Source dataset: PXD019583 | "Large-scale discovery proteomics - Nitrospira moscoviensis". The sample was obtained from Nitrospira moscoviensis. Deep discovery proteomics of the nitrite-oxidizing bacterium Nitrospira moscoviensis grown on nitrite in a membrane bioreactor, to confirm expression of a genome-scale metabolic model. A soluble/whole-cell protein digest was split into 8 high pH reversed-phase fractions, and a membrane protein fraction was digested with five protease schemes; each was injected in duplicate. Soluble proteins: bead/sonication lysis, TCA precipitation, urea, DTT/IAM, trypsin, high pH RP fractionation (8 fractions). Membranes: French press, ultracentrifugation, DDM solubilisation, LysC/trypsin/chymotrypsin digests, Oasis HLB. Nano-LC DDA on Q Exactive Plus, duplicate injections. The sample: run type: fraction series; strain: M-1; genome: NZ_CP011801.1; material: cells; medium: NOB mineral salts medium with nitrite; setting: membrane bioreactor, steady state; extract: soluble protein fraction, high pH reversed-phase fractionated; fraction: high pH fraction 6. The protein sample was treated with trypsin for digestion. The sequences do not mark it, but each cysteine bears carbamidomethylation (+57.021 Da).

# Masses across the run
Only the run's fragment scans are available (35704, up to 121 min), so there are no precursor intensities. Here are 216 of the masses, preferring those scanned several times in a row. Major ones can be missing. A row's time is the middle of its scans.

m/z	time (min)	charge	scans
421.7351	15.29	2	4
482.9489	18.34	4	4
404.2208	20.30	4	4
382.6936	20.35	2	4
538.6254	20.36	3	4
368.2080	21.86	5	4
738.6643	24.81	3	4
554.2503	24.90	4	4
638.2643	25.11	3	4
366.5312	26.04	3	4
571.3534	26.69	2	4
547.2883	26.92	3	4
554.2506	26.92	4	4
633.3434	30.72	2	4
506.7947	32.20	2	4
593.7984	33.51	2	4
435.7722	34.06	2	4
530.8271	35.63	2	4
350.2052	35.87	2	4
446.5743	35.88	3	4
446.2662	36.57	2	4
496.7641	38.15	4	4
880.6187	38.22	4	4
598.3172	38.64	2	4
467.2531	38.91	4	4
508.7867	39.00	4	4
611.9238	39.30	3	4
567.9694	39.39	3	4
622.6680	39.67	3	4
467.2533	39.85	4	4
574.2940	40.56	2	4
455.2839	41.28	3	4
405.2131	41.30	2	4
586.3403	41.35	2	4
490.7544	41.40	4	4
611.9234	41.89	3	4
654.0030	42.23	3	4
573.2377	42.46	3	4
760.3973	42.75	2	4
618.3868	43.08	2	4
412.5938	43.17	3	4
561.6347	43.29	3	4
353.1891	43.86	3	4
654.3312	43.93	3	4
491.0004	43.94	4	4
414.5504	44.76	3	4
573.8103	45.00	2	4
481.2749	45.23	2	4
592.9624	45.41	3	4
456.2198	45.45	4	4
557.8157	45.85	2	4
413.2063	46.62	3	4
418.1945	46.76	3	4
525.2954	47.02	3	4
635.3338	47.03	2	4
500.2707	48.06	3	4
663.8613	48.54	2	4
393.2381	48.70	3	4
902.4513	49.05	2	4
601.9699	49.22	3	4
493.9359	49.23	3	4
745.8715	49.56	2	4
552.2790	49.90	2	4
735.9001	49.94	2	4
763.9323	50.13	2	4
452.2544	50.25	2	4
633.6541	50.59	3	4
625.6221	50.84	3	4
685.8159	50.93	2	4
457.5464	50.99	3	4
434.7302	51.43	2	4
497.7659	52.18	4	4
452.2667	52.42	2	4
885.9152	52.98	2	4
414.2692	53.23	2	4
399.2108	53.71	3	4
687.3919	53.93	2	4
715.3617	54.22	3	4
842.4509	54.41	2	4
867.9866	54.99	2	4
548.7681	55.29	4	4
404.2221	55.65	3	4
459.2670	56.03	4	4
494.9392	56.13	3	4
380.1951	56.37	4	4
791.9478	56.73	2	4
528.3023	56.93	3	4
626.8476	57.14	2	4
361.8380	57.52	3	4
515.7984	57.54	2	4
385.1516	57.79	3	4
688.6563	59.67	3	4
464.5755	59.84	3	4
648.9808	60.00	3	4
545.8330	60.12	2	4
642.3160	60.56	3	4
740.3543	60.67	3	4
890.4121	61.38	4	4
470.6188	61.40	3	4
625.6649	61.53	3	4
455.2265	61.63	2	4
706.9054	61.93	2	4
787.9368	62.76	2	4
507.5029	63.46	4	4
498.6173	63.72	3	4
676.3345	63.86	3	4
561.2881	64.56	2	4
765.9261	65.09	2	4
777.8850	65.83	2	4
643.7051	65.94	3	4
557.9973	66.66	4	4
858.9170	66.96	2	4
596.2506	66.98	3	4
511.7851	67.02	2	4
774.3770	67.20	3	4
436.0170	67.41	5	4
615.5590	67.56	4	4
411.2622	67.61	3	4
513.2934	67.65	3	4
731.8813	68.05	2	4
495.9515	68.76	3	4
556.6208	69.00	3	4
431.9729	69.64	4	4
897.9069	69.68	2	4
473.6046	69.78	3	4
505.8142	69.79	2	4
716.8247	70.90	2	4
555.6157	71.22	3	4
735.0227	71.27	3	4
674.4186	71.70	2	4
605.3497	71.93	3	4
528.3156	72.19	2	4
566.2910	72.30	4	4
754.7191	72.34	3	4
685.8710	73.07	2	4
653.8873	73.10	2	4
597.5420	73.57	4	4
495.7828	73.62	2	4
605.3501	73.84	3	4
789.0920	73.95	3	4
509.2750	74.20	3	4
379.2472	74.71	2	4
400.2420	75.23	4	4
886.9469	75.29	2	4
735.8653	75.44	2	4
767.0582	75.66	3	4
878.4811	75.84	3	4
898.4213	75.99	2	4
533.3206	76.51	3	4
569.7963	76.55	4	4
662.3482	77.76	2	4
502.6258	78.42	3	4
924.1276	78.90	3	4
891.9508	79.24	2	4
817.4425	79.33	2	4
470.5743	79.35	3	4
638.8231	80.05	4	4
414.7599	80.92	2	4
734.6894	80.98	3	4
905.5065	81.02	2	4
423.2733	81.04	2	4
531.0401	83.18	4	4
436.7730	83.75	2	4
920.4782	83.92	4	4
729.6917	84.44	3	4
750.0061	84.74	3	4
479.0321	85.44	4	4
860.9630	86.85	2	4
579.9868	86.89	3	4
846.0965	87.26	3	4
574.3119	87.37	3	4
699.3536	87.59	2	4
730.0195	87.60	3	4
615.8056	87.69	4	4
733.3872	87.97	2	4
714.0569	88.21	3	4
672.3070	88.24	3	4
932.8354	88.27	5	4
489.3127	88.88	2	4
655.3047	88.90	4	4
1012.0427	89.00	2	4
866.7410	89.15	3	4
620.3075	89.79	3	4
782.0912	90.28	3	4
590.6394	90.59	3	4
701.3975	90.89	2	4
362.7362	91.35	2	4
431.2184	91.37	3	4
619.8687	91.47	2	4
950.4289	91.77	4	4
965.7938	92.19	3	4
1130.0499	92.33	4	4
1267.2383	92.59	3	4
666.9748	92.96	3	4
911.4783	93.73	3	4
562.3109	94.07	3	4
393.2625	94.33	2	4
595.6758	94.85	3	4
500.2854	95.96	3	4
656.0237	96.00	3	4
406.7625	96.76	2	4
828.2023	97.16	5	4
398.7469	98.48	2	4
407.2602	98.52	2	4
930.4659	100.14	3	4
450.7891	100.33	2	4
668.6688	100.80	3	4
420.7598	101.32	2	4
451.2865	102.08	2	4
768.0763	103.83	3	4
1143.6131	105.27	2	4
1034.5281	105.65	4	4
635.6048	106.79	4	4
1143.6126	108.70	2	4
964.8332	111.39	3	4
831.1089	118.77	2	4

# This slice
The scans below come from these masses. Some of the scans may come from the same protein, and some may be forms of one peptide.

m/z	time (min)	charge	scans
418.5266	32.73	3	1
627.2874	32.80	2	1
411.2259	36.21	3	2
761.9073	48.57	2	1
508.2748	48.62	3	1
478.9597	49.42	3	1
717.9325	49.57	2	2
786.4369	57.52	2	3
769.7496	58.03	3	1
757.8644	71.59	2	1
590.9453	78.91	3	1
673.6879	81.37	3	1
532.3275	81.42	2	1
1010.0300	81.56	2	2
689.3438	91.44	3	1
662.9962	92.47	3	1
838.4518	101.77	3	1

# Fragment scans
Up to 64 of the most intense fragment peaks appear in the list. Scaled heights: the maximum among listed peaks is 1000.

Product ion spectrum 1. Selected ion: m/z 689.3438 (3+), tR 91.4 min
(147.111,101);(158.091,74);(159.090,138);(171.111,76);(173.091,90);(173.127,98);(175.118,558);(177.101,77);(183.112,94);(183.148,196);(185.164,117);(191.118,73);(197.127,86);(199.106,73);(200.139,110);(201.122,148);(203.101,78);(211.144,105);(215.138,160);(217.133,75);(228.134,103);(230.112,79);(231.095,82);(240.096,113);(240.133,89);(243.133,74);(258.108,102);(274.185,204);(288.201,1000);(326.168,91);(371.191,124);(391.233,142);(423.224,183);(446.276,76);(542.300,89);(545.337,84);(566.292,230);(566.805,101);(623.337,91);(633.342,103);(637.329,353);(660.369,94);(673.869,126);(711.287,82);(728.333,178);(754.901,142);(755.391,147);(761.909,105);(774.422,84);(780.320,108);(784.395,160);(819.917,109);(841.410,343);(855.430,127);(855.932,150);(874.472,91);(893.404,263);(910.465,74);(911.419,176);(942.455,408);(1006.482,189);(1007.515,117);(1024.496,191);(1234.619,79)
Call: EDSLEHSLLVTGFAYDIR isolated at M+1
How sure: very high
Source protein: Inositol-1-monophosphatase (NITMOv2_0041, A0A0K2G6C9)
Fragment assignments: 288.201 is y2, 175.118 is y1, 942.455 is y8, 637.329 is y5, 841.410 is y7, 893.404 is b8-H2O, 566.292 is y4, 1024.496 is b9, 1006.482 is b9-H2O, 911.419 is b8, 215.138 is int LE-CO, 784.395 is y6, 201.122 is int SL, 780.320 is b7-H2O, 173.127 is int SL-CO, 183.112 is int SL-H2O, 711.287 is b6, 243.133 is int LE, 158.091 is y1-NH3

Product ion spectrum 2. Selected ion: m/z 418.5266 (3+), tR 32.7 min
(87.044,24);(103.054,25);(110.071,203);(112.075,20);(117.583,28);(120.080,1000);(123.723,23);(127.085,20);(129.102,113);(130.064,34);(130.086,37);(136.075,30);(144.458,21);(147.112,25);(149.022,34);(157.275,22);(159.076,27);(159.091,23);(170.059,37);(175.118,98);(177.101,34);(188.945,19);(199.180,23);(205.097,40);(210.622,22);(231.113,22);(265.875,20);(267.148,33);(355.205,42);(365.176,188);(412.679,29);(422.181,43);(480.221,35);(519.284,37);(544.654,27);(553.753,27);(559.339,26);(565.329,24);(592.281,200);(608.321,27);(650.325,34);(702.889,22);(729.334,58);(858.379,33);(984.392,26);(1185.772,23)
Call: FFTEHGICSR
How sure: very high
Source protein: Pseudouridine synthase (NITMOv2_4296, A0A0K2GI77)
Fragment assignments: 120.080 is imm(F), 110.071 is imm(H), 592.281 is y5, 365.176 is y6++, 175.118 is y1, 729.334 is y6, 422.181 is y3, 480.221 is y8++, 267.148 is a2, 858.379 is y7, 553.753 is y9++

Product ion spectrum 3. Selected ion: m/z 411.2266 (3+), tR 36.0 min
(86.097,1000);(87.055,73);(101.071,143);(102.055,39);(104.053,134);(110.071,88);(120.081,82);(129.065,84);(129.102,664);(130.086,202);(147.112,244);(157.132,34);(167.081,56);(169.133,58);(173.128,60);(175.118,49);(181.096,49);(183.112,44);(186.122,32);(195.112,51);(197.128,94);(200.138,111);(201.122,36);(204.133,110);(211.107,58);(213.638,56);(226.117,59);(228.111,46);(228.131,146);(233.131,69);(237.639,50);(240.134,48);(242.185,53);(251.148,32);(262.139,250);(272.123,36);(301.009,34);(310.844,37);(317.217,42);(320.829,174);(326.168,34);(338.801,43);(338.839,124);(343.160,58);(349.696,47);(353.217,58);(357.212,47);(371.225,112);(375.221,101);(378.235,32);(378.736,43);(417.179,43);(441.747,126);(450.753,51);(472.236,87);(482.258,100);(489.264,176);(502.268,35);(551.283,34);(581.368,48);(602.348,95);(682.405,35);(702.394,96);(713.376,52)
Call: LKEMQLNLDK
How sure: very high
Source protein: Periplasmic heavy metal sensor (NITMOv2_3763, A0A0K2GH25)
Fragment assignments: 86.097 is imm(L/I), 129.102 is y1-H2O, 262.139 is y2, 147.112 is y1, 130.086 is y1-NH3, 489.264 is y4, 228.131 is int LN, 101.071 is imm(Q), 104.053 is imm(M), 371.225 is b3, 200.138 is int LN-CO, 375.221 is y3, 602.348 is y5, 472.236 is y4-NH3, 87.055 is imm(N), 343.160 is int NLD, 353.217 is b3-H2O, 242.185 is b2, 713.376 is y6-NH3, 357.212 is y3-H2O, 102.055 is imm(E), 502.268 is b4, 551.283 is y9-NH3++

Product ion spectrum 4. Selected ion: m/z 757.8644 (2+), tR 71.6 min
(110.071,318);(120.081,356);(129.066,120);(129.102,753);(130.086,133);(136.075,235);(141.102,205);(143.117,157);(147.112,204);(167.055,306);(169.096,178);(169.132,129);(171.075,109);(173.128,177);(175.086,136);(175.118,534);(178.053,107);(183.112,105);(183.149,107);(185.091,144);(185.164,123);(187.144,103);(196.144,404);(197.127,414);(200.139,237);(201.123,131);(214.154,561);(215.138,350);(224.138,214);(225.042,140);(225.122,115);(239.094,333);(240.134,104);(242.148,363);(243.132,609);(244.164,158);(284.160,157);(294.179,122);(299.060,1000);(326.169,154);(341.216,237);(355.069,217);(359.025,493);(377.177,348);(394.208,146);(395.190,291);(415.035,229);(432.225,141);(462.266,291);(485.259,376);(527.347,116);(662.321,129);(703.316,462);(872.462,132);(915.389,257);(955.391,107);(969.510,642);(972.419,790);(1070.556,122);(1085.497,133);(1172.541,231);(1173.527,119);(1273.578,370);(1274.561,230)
Call: QLTSLGPDSYMFR
How sure: very high
Source protein: Putative General secretion pathway protein D (NITMOv2_3369, A0A0K2GFN2)
Fragment assignments: 972.419 is y8, 214.154 is a2, 175.118 is y1, 703.316 is y5, 1273.578 is y11, 242.148 is b2, 120.081 is imm(F), 915.389 is y7, 136.075 is imm(Y), 1172.541 is y10, 224.138 is b2-H2O, 326.169 is b3-NH3, 1085.497 is y9, 225.122 is b2-NH3, 955.391 is y8-NH3

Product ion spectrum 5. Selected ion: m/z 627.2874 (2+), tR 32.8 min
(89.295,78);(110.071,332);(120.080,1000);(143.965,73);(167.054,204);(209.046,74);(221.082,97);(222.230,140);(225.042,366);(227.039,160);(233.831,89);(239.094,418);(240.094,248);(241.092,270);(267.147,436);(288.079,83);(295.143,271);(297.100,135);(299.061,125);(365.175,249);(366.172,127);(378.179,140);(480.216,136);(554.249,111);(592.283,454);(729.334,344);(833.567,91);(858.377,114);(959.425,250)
The same neutral mass as scan 2, at another charge and at about the same time. Shared peaks include scan 2's y5, y6, y6++, y7 and y8++.
Call: FFTEHGICSR
How sure: high
Source protein: Pseudouridine synthase (NITMOv2_4296, A0A0K2GI77)
Fragment assignments: 120.080 is imm(F), 592.283 is y5, 267.147 is a2, 729.334 is y6, 110.071 is imm(H), 295.143 is b2, 959.425 is y8, 365.175 is y6++, 378.179 is b3-H2O, 480.216 is y8++, 858.377 is y7

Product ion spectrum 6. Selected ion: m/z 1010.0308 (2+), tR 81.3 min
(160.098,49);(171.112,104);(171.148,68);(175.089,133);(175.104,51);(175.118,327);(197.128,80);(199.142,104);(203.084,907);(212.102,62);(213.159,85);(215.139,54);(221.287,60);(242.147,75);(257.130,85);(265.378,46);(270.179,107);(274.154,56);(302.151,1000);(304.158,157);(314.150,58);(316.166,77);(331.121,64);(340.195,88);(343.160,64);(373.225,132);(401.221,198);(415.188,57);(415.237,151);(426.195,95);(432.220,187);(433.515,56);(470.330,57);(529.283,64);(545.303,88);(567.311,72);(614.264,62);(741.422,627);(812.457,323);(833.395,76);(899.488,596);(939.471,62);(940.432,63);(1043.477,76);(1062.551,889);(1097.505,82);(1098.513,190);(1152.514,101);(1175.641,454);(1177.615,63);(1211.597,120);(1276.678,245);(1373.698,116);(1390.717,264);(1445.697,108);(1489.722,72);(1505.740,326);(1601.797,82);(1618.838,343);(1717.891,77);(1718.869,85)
Call: MAVVLDNTIYSAPVIQER
How sure: very high
Source protein: Protein translocase subunit SecD (secD, A0A0K2GGE0)
Fragment assignments: 302.151 is b3, 203.084 is b2, 1062.551 is y9, 741.422 is y6, 899.488 is y8, 1175.641 is y10, 1618.838 is y14, 175.118 is y1, 1505.740 is y13, 812.457 is y7, 1390.717 is y12, 1276.678 is y11, 401.221 is b4, 432.220 is y3, 304.158 is y2, 175.089 is a2, 373.225 is a4, 1373.698 is y12-NH3, 270.179 is int AVV, 199.142 is int VV, 171.112 is int AV, 545.303 is y4, 213.159 is int VL, 1601.797 is y14-NH3, 197.128 is int PV, 1717.891 is y15, 242.147 is int IQ, 567.311 is int PVIQE, 171.148 is int VV-CO, 343.160 is int LDN, 331.121 is int DNT, 415.188 is y3-NH3, 274.154 is a3, 215.139 is int TI

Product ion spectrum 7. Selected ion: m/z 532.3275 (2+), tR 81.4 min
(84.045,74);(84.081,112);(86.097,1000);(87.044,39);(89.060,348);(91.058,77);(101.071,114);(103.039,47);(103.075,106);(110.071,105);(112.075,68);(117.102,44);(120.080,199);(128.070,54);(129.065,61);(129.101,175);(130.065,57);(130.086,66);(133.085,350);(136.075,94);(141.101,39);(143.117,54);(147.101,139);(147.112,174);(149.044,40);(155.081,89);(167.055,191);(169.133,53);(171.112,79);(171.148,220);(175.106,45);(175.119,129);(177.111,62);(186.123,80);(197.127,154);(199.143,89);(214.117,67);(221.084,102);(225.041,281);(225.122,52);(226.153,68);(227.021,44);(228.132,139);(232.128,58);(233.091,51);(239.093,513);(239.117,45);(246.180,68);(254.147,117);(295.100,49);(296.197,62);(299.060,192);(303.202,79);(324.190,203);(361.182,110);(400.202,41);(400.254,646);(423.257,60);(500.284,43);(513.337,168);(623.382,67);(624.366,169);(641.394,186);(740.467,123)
Call: (pyro)-QIVVQLPGVK
How sure: very high
Source protein: Protein translocase subunit SecD (secD, A0A0K2GGE0)
Fragment assignments: 86.097 is imm(L/I), 400.254 is y4, 324.190 is b3, 641.394 is y6, 129.101 is y1-H2O, 147.112 is y1, 624.366 is y6-NH3, 513.337 is y5, 197.127 is a2, 740.467 is y7, 254.147 is int PGV, 101.071 is imm(Q), 84.081 is imm(K-NH3), 303.202 is y3, 84.045 is a1, 246.180 is y2, 130.086 is y1-NH3, 296.197 is a3, 423.257 is b4, 225.122 is b2

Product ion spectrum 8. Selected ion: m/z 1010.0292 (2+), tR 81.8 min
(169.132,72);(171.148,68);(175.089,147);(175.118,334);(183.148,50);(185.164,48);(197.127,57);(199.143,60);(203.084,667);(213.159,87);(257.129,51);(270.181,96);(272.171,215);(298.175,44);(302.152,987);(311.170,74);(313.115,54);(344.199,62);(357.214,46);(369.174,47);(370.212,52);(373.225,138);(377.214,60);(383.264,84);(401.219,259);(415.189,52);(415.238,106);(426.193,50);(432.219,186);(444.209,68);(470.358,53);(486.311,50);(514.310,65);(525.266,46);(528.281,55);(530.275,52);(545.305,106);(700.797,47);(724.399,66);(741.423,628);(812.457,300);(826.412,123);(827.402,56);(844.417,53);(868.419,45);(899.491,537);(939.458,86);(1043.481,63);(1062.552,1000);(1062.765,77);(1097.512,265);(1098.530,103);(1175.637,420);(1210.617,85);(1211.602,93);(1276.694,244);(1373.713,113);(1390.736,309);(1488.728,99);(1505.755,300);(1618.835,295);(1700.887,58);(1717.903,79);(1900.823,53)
Same precursor as scan 6 and at about the same time. Shared peaks include that scan's y8, y9, y10, y11, y12, y13, y14 and y15.
Call: MAVVLDNTIYSAPVIQER
How sure: very high
Source protein: Protein translocase subunit SecD (secD, A0A0K2GGE0)
Fragment assignments: 1062.552 is y9, 302.152 is b3, 203.084 is b2, 741.423 is y6, 899.491 is y8, 1175.637 is y10, 175.118 is y1, 1390.736 is y12, 812.457 is y7, 1505.755 is y13, 1618.835 is y14, 401.219 is b4, 1276.694 is y11, 432.219 is y3, 175.089 is a2, 373.225 is a4, 826.412 is b8-H2O, 1373.713 is y12-NH3, 545.305 is y4, 1488.728 is y13-NH3, 270.181 is int AVV, 213.159 is int VL, 383.264 is int AVVL, 1717.903 is y15, 169.132 is int PV-CO, 171.148 is int VV-CO, 444.209 is int LDNT, 724.399 is y6-NH3, 199.143 is int VV, 1700.887 is y15-NH3, 197.127 is int PV, 528.281 is y4-NH3, 844.417 is b8, 415.189 is y3-NH3, 185.164 is int VL-CO

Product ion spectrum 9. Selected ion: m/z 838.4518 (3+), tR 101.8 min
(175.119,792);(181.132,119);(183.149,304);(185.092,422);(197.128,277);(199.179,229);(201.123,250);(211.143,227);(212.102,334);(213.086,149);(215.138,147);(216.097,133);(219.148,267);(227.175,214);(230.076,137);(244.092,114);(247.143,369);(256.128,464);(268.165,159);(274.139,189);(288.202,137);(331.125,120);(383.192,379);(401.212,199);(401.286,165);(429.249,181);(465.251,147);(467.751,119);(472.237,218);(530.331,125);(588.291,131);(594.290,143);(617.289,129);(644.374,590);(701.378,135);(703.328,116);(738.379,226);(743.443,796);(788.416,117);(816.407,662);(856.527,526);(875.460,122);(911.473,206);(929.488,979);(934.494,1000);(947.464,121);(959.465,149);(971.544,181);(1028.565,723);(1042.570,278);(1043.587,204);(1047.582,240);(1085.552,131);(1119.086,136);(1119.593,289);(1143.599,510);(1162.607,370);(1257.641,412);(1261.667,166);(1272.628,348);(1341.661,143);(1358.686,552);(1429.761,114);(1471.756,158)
Call: LDKDSSGLILLTNDGDIVNEILR
How sure: very high
Source protein: Pseudouridine synthase (NITMOv2_4296, A0A0K2GI77)
Fragment assignments: 929.488 is b9, 743.443 is y6, 175.119 is y1, 1028.565 is y9, 816.407 is b8, 644.374 is y5, 1358.686 is y12, 856.527 is y7, 1143.599 is y10, 1257.641 is y11, 1042.570 is b10, 197.128 is int LT-H2O, 201.123 is a2, 199.179 is int LI-CO, 472.237 is b4, 227.175 is int LI, 911.473 is b9-H2O, 971.544 is y8, 401.286 is y3, 1471.756 is y13, 215.138 is int LT, 465.251 is b9++, 1341.661 is y12-NH3, 230.076 is int ND, 288.202 is y2, 216.097 is int TN, 530.331 is y4, 331.125 is int TND, 788.416 is a8, 703.328 is b7, 244.092 is int NE

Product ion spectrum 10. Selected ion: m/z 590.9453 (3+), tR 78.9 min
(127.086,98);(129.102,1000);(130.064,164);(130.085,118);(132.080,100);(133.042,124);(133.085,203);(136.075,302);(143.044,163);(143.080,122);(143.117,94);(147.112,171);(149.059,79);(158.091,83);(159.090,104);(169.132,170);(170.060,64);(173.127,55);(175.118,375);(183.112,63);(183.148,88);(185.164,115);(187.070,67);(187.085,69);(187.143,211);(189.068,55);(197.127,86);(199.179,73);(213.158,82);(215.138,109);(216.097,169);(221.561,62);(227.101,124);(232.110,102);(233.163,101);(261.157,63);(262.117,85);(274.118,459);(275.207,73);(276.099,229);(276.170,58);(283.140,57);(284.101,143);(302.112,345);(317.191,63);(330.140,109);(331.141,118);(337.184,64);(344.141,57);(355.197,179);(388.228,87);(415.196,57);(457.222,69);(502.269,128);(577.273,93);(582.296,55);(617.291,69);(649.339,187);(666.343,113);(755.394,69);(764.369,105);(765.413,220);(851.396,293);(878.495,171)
Call: TNNLFACVSDFNAAAR
How sure: very high
Source protein: Putative N-acetyltransferase (NITMOv2_0525, A0A0K2G7M0)
Fragment assignments: 175.118 is y1, 851.396 is y8, 649.339 is y6, 216.097 is b2, 502.269 is y5, 133.042 is imm(C(cam)), 330.140 is b3, 764.369 is y7, 388.228 is y4, 158.091 is y1-NH3, 317.191 is y3

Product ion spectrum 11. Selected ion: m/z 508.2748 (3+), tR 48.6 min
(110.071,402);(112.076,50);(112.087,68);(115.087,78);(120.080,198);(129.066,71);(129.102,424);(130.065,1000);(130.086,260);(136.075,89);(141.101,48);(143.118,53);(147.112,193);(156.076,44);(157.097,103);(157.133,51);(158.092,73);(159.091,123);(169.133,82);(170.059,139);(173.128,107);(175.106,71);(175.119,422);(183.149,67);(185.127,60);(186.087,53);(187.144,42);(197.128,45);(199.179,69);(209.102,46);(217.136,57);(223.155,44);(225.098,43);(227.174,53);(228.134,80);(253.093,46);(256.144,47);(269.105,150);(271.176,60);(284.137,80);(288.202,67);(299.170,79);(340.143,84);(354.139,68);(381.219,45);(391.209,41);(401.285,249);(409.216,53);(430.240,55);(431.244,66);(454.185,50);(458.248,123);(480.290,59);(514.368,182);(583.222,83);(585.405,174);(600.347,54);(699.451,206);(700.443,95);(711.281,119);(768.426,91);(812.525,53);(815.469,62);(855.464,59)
Call: MHANEQLNAIIIR
How sure: very high
Source protein: Putative General secretion pathway protein D (NITMOv2_3369, A0A0K2GFN2)
Fragment assignments: 175.119 is y1, 110.071 is imm(H), 401.285 is y3, 699.451 is y6, 514.368 is y4, 585.405 is y5, 269.105 is b2, 711.281 is b6, 340.143 is b3, 583.222 is b5, 299.170 is int LNA, 158.092 is y1-NH3, 112.087 is imm(R-NH3), 288.202 is y2, 271.176 is y2-NH3, 812.525 is y7, 454.185 is b4

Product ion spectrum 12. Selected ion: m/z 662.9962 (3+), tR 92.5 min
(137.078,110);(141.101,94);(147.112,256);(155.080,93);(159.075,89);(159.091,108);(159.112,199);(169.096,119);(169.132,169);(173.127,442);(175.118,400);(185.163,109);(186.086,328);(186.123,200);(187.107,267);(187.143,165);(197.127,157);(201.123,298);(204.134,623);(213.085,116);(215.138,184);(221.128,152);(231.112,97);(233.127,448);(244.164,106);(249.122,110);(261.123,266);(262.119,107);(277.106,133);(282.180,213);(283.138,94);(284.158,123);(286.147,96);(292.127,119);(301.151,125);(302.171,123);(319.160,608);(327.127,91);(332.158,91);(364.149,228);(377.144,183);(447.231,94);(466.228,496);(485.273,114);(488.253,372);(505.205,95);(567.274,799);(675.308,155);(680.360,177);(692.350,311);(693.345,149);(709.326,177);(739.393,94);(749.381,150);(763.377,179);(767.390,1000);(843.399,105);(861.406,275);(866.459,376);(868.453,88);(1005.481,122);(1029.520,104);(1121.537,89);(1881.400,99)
Call: VSIGQFNDPYVSITFDGK
How sure: very high
Source protein: Protein translocase subunit SecD (secD, A0A0K2GGE0)
Fragment assignments: 767.390 is y7, 567.274 is y5, 204.134 is y2, 319.160 is y3, 466.228 is y4, 233.127 is int PY-CO, 173.127 is int SI-CO, 866.459 is y8, 186.086 is int GQ, 201.123 is int SI, 861.406 is b8, 187.107 is b2, 261.123 is int PY, 147.112 is y1, 364.149 is int TFD, 282.180 is b3-H2O, 186.123 is y2-H2O, 159.112 is a2, 215.138 is int IT, 377.144 is int FND, 680.360 is y6, 187.143 is int IT-CO, 197.127 is int IT-H2O, 221.128 is int TF-CO, 749.381 is y7-H2O, 301.151 is y3-H2O, 284.158 is int SIT-H2O, 302.171 is int SIT, 169.096 is b2-H2O, 213.085 is int DP, 485.273 is b5, 249.122 is int TF, 262.119 is int FN, 843.399 is b8-H2O, 1029.520 is y9, 231.112 is int TF-H2O, 505.205 is int QFND, 327.127 is int NDP

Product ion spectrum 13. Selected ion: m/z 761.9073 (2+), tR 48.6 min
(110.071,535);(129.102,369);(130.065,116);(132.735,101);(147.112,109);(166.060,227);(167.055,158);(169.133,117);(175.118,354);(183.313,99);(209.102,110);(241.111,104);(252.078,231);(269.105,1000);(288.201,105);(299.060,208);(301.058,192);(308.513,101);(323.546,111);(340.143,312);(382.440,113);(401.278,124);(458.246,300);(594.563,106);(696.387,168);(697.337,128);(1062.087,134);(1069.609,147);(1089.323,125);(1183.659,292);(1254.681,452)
The same neutral mass as scan 11, in a different charge state and at about the same time. The peaks in common include that scan's b2, b3, y1 and y2.
Call: MHANEQLNAIIIR
How sure: high
Source protein: Putative General secretion pathway protein D (NITMOv2_3369, A0A0K2GFN2)
Fragment assignments: 269.105 is b2, 110.071 is imm(H), 175.118 is y1, 340.143 is b3, 696.387 is y12++, 209.102 is int HA, 288.201 is y2, 241.111 is a2

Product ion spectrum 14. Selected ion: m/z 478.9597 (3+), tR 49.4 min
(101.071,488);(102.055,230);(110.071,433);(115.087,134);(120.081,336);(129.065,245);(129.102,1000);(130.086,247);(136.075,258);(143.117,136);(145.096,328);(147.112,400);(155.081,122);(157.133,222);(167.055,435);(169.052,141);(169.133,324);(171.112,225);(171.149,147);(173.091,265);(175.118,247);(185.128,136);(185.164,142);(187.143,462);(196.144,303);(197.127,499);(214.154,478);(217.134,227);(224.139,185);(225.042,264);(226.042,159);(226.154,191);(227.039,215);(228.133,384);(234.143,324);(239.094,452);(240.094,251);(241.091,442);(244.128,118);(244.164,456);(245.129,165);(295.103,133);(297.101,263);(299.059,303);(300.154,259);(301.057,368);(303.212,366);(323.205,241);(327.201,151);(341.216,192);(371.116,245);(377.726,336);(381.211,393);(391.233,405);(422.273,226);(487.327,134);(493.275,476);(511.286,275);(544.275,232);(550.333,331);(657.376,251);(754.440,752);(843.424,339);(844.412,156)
Call: QIVVQLPGVKEPK
How sure: high
Source protein: Protein translocase subunit SecD (secD, A0A0K2GGE0)
Fragment assignments: 129.102 is y1-H2O, 754.440 is y7, 101.071 is a1, 214.154 is a2, 244.164 is y2, 147.112 is y1, 377.726 is y7++, 550.333 is b5-H2O, 511.286 is int PGVKE, 130.086 is y1-NH3, 323.205 is b3-H2O, 102.055 is imm(E), 422.273 is b4-H2O, 341.216 is b3, 226.154 is y2-H2O, 224.139 is b2-H2O, 327.201 is int VVQ
Likely interfering peptide: LGELYFSK (2+, m/z 478.76): 171.112 is b2, 234.143 is y2, 300.154 is b3, 381.211 is y3, 544.275 is y4, 843.424 is y7

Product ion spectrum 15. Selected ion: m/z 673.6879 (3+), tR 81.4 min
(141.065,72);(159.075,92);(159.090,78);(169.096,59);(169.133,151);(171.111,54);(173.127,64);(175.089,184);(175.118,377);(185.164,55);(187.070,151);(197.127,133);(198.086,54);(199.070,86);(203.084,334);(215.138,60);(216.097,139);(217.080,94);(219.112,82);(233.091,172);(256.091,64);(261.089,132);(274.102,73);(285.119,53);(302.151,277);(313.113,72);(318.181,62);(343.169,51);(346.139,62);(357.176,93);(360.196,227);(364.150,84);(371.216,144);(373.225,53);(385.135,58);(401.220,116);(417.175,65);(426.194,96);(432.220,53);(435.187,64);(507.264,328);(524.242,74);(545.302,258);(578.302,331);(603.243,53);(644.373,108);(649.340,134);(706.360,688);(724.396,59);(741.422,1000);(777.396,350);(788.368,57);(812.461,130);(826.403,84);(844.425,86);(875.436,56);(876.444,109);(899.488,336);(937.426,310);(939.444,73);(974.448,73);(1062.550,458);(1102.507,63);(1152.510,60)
The same neutral mass as scan 8, at another charge and at about the same time. Shared peaks include scan 8's b8, y1, y3, y4, y6, y7, y8 and y9.
Call: MAVVLDNTIYSAPVIQER
How sure: very high
Source protein: Protein translocase subunit SecD (secD, A0A0K2GGE0)
Fragment assignments: 741.422 is y6, 1062.550 is y9, 175.118 is y1, 899.488 is y8, 203.084 is b2, 302.151 is b3, 545.302 is y4, 175.089 is a2, 169.133 is int PV-CO, 371.216 is y6++, 216.097 is int NT, 197.127 is int PV, 812.461 is y7, 401.220 is b4, 644.373 is y5, 159.075 is int SA, 844.425 is b8, 826.403 is b8-H2O, 141.065 is int SA-H2O, 215.138 is int TI, 724.396 is y6-NH3, 169.096 is int AP, 198.086 is int NT-H2O, 171.111 is int AV, 432.220 is y3, 373.225 is a4

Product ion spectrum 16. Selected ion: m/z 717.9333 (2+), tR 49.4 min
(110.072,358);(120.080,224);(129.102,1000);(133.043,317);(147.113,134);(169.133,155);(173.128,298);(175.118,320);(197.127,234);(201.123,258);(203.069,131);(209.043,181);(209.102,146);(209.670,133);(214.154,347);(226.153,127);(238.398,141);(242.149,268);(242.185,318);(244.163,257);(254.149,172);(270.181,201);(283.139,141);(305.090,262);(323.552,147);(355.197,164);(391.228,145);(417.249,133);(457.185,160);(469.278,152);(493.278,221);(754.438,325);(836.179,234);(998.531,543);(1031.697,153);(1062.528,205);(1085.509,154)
Same neutral mass as scan 14, at another charge and at about the same time. Recurring here: scan 14's y1, y2 and y7.
Call: QIVVQLPGVKEPK
How sure: high
Source protein: Protein translocase subunit SecD (secD, A0A0K2GGE0)
Fragment assignments: 129.102 is y1-H2O, 214.154 is a2, 754.438 is y7, 242.149 is b2, 244.163 is y2, 355.197 is y3-H2O, 147.113 is y1, 226.153 is y2-H2O

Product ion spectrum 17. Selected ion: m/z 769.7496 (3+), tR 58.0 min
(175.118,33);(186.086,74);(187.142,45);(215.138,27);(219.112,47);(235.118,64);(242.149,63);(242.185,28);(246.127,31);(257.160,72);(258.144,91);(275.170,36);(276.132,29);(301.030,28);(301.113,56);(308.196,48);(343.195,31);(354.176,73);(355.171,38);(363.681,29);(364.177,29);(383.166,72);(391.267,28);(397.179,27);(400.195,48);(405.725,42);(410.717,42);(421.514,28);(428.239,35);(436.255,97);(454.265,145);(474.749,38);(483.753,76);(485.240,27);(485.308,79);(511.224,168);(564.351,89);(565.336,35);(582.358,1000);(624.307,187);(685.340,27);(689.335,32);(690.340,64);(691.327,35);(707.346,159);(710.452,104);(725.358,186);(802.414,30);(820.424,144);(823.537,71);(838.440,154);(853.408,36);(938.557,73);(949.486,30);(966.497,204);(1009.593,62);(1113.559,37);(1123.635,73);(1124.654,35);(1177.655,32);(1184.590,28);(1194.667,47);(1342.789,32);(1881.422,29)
Call: TGSHQITIQFANADLKPPIQK
How sure: very high
Source protein: Protein translocase subunit SecD (secD, A0A0K2GGE0)
Fragment assignments: 582.358 is y5, 966.497 is b9, 624.307 is b6, 725.358 is b7, 511.224 is b5, 707.346 is b7-H2O, 838.440 is b8, 454.265 is int DLKP, 820.424 is b8-H2O, 710.452 is y6, 436.255 is int PPIQ, 258.144 is y2-NH3, 485.308 is y4, 483.753 is b9++, 186.086 is int AN, 1123.635 is y10, 938.557 is y8, 354.176 is b7-H2O++, 257.160 is y2-H2O, 383.166 is b4, 823.537 is y7, 242.149 is int QI, 1009.593 is y9, 301.113 is int NAD, 308.196 is int PPI, 1194.667 is y11, 219.112 is int FA, 187.142 is int IT-CO, 410.717 is b8-H2O++, 355.171 is a4, 474.749 is b9-H2O++, 1113.559 is b10, 275.170 is y2, 565.336 is y5-NH3, 1177.655 is y11-NH3, 343.195 is int QIT, 949.486 is b9-NH3, 276.132 is int QF, 1184.590 is b11, 242.185 is int LK, 685.340 is b13++, 215.138 is int IT

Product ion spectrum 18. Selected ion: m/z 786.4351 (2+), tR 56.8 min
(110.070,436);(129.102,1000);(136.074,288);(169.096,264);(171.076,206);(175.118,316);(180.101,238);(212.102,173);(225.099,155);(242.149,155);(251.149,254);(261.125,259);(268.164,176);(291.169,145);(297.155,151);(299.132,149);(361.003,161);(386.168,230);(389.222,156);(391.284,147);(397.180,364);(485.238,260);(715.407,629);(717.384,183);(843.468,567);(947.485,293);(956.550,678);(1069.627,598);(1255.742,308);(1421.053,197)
Call: STQSVLIQPLTGATR
How sure: high
Source protein: Photosynthesis system II assembly factor Ycf48/Hcf136-like domain-containing protein (NITMOv2_1373, A0A0K2GA26)
Fragment assignments: 956.550 is y9, 715.407 is y7, 1069.627 is y10, 843.468 is y8, 175.118 is y1, 1255.742 is y12, 485.238 is b5-H2O, 386.168 is b4-H2O, 171.076 is b2-H2O, 242.149 is int IQ, 299.132 is b3-H2O

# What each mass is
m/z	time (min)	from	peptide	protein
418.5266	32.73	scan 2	FFTEHGICSR	Pseudouridine synthase (A0A0K2GI77)
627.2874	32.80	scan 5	FFTEHGICSR	Pseudouridine synthase (A0A0K2GI77)
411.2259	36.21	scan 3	LKEMQLNLDK	Periplasmic heavy metal sensor (A0A0K2GH25)
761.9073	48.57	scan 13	MHANEQLNAIIIR	Putative General secretion pathway protein D (A0A0K2GFN2)
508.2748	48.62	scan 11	MHANEQLNAIIIR	Putative General secretion pathway protein D (A0A0K2GFN2)
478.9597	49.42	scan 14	QIVVQLPGVKEPK	secD
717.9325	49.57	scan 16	QIVVQLPGVKEPK	secD
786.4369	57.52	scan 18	STQSVLIQPLTGATR	Photosynthesis system II assembly factor Ycf48/Hcf136-like domain-containing protein (A0A0K2GA26)
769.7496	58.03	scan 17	TGSHQITIQFANADLKPPIQK	secD
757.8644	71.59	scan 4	QLTSLGPDSYMFR	Putative General secretion pathway protein D (A0A0K2GFN2)
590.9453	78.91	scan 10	TNNLFACVSDFNAAAR	Putative N-acetyltransferase (A0A0K2G7M0)
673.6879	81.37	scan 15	MAVVLDNTIYSAPVIQER	secD
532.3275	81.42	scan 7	(pyro)-QIVVQLPGVK	secD
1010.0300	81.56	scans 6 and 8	MAVVLDNTIYSAPVIQER	secD
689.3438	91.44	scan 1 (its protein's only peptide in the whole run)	EDSLEHSLLVTGFAYDIR isolated at M+1	Inositol-1-monophosphatase (A0A0K2G6C9) (rests on one peptide)
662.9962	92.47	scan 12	VSIGQFNDPYVSITFDGK	secD
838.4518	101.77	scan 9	LDKDSSGLILLTNDGDIVNEILR	Pseudouridine synthase (A0A0K2GI77)

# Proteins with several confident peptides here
- Scans 2, 5 and 9: 2 peptides of Pseudouridine synthase (NITMOv2_4296, A0A0K2GI77). These scans cover residues 31-40 and 123-145 of its 257 residues.
- Scans 4, 11 and 13: 2 peptides of Putative General secretion pathway protein D (NITMOv2_3369, A0A0K2GFN2). These scans cover residues 300-312 and 384-396 of its 770 residues.
- Scans 6, 7, 8, 12, 14, 15, 16 and 17: 5 peptides of Protein translocase subunit SecD (secD, A0A0K2GGE0). These scans cover residues 96-116, 181-193, 282-299 and 316-333 of its 547 residues.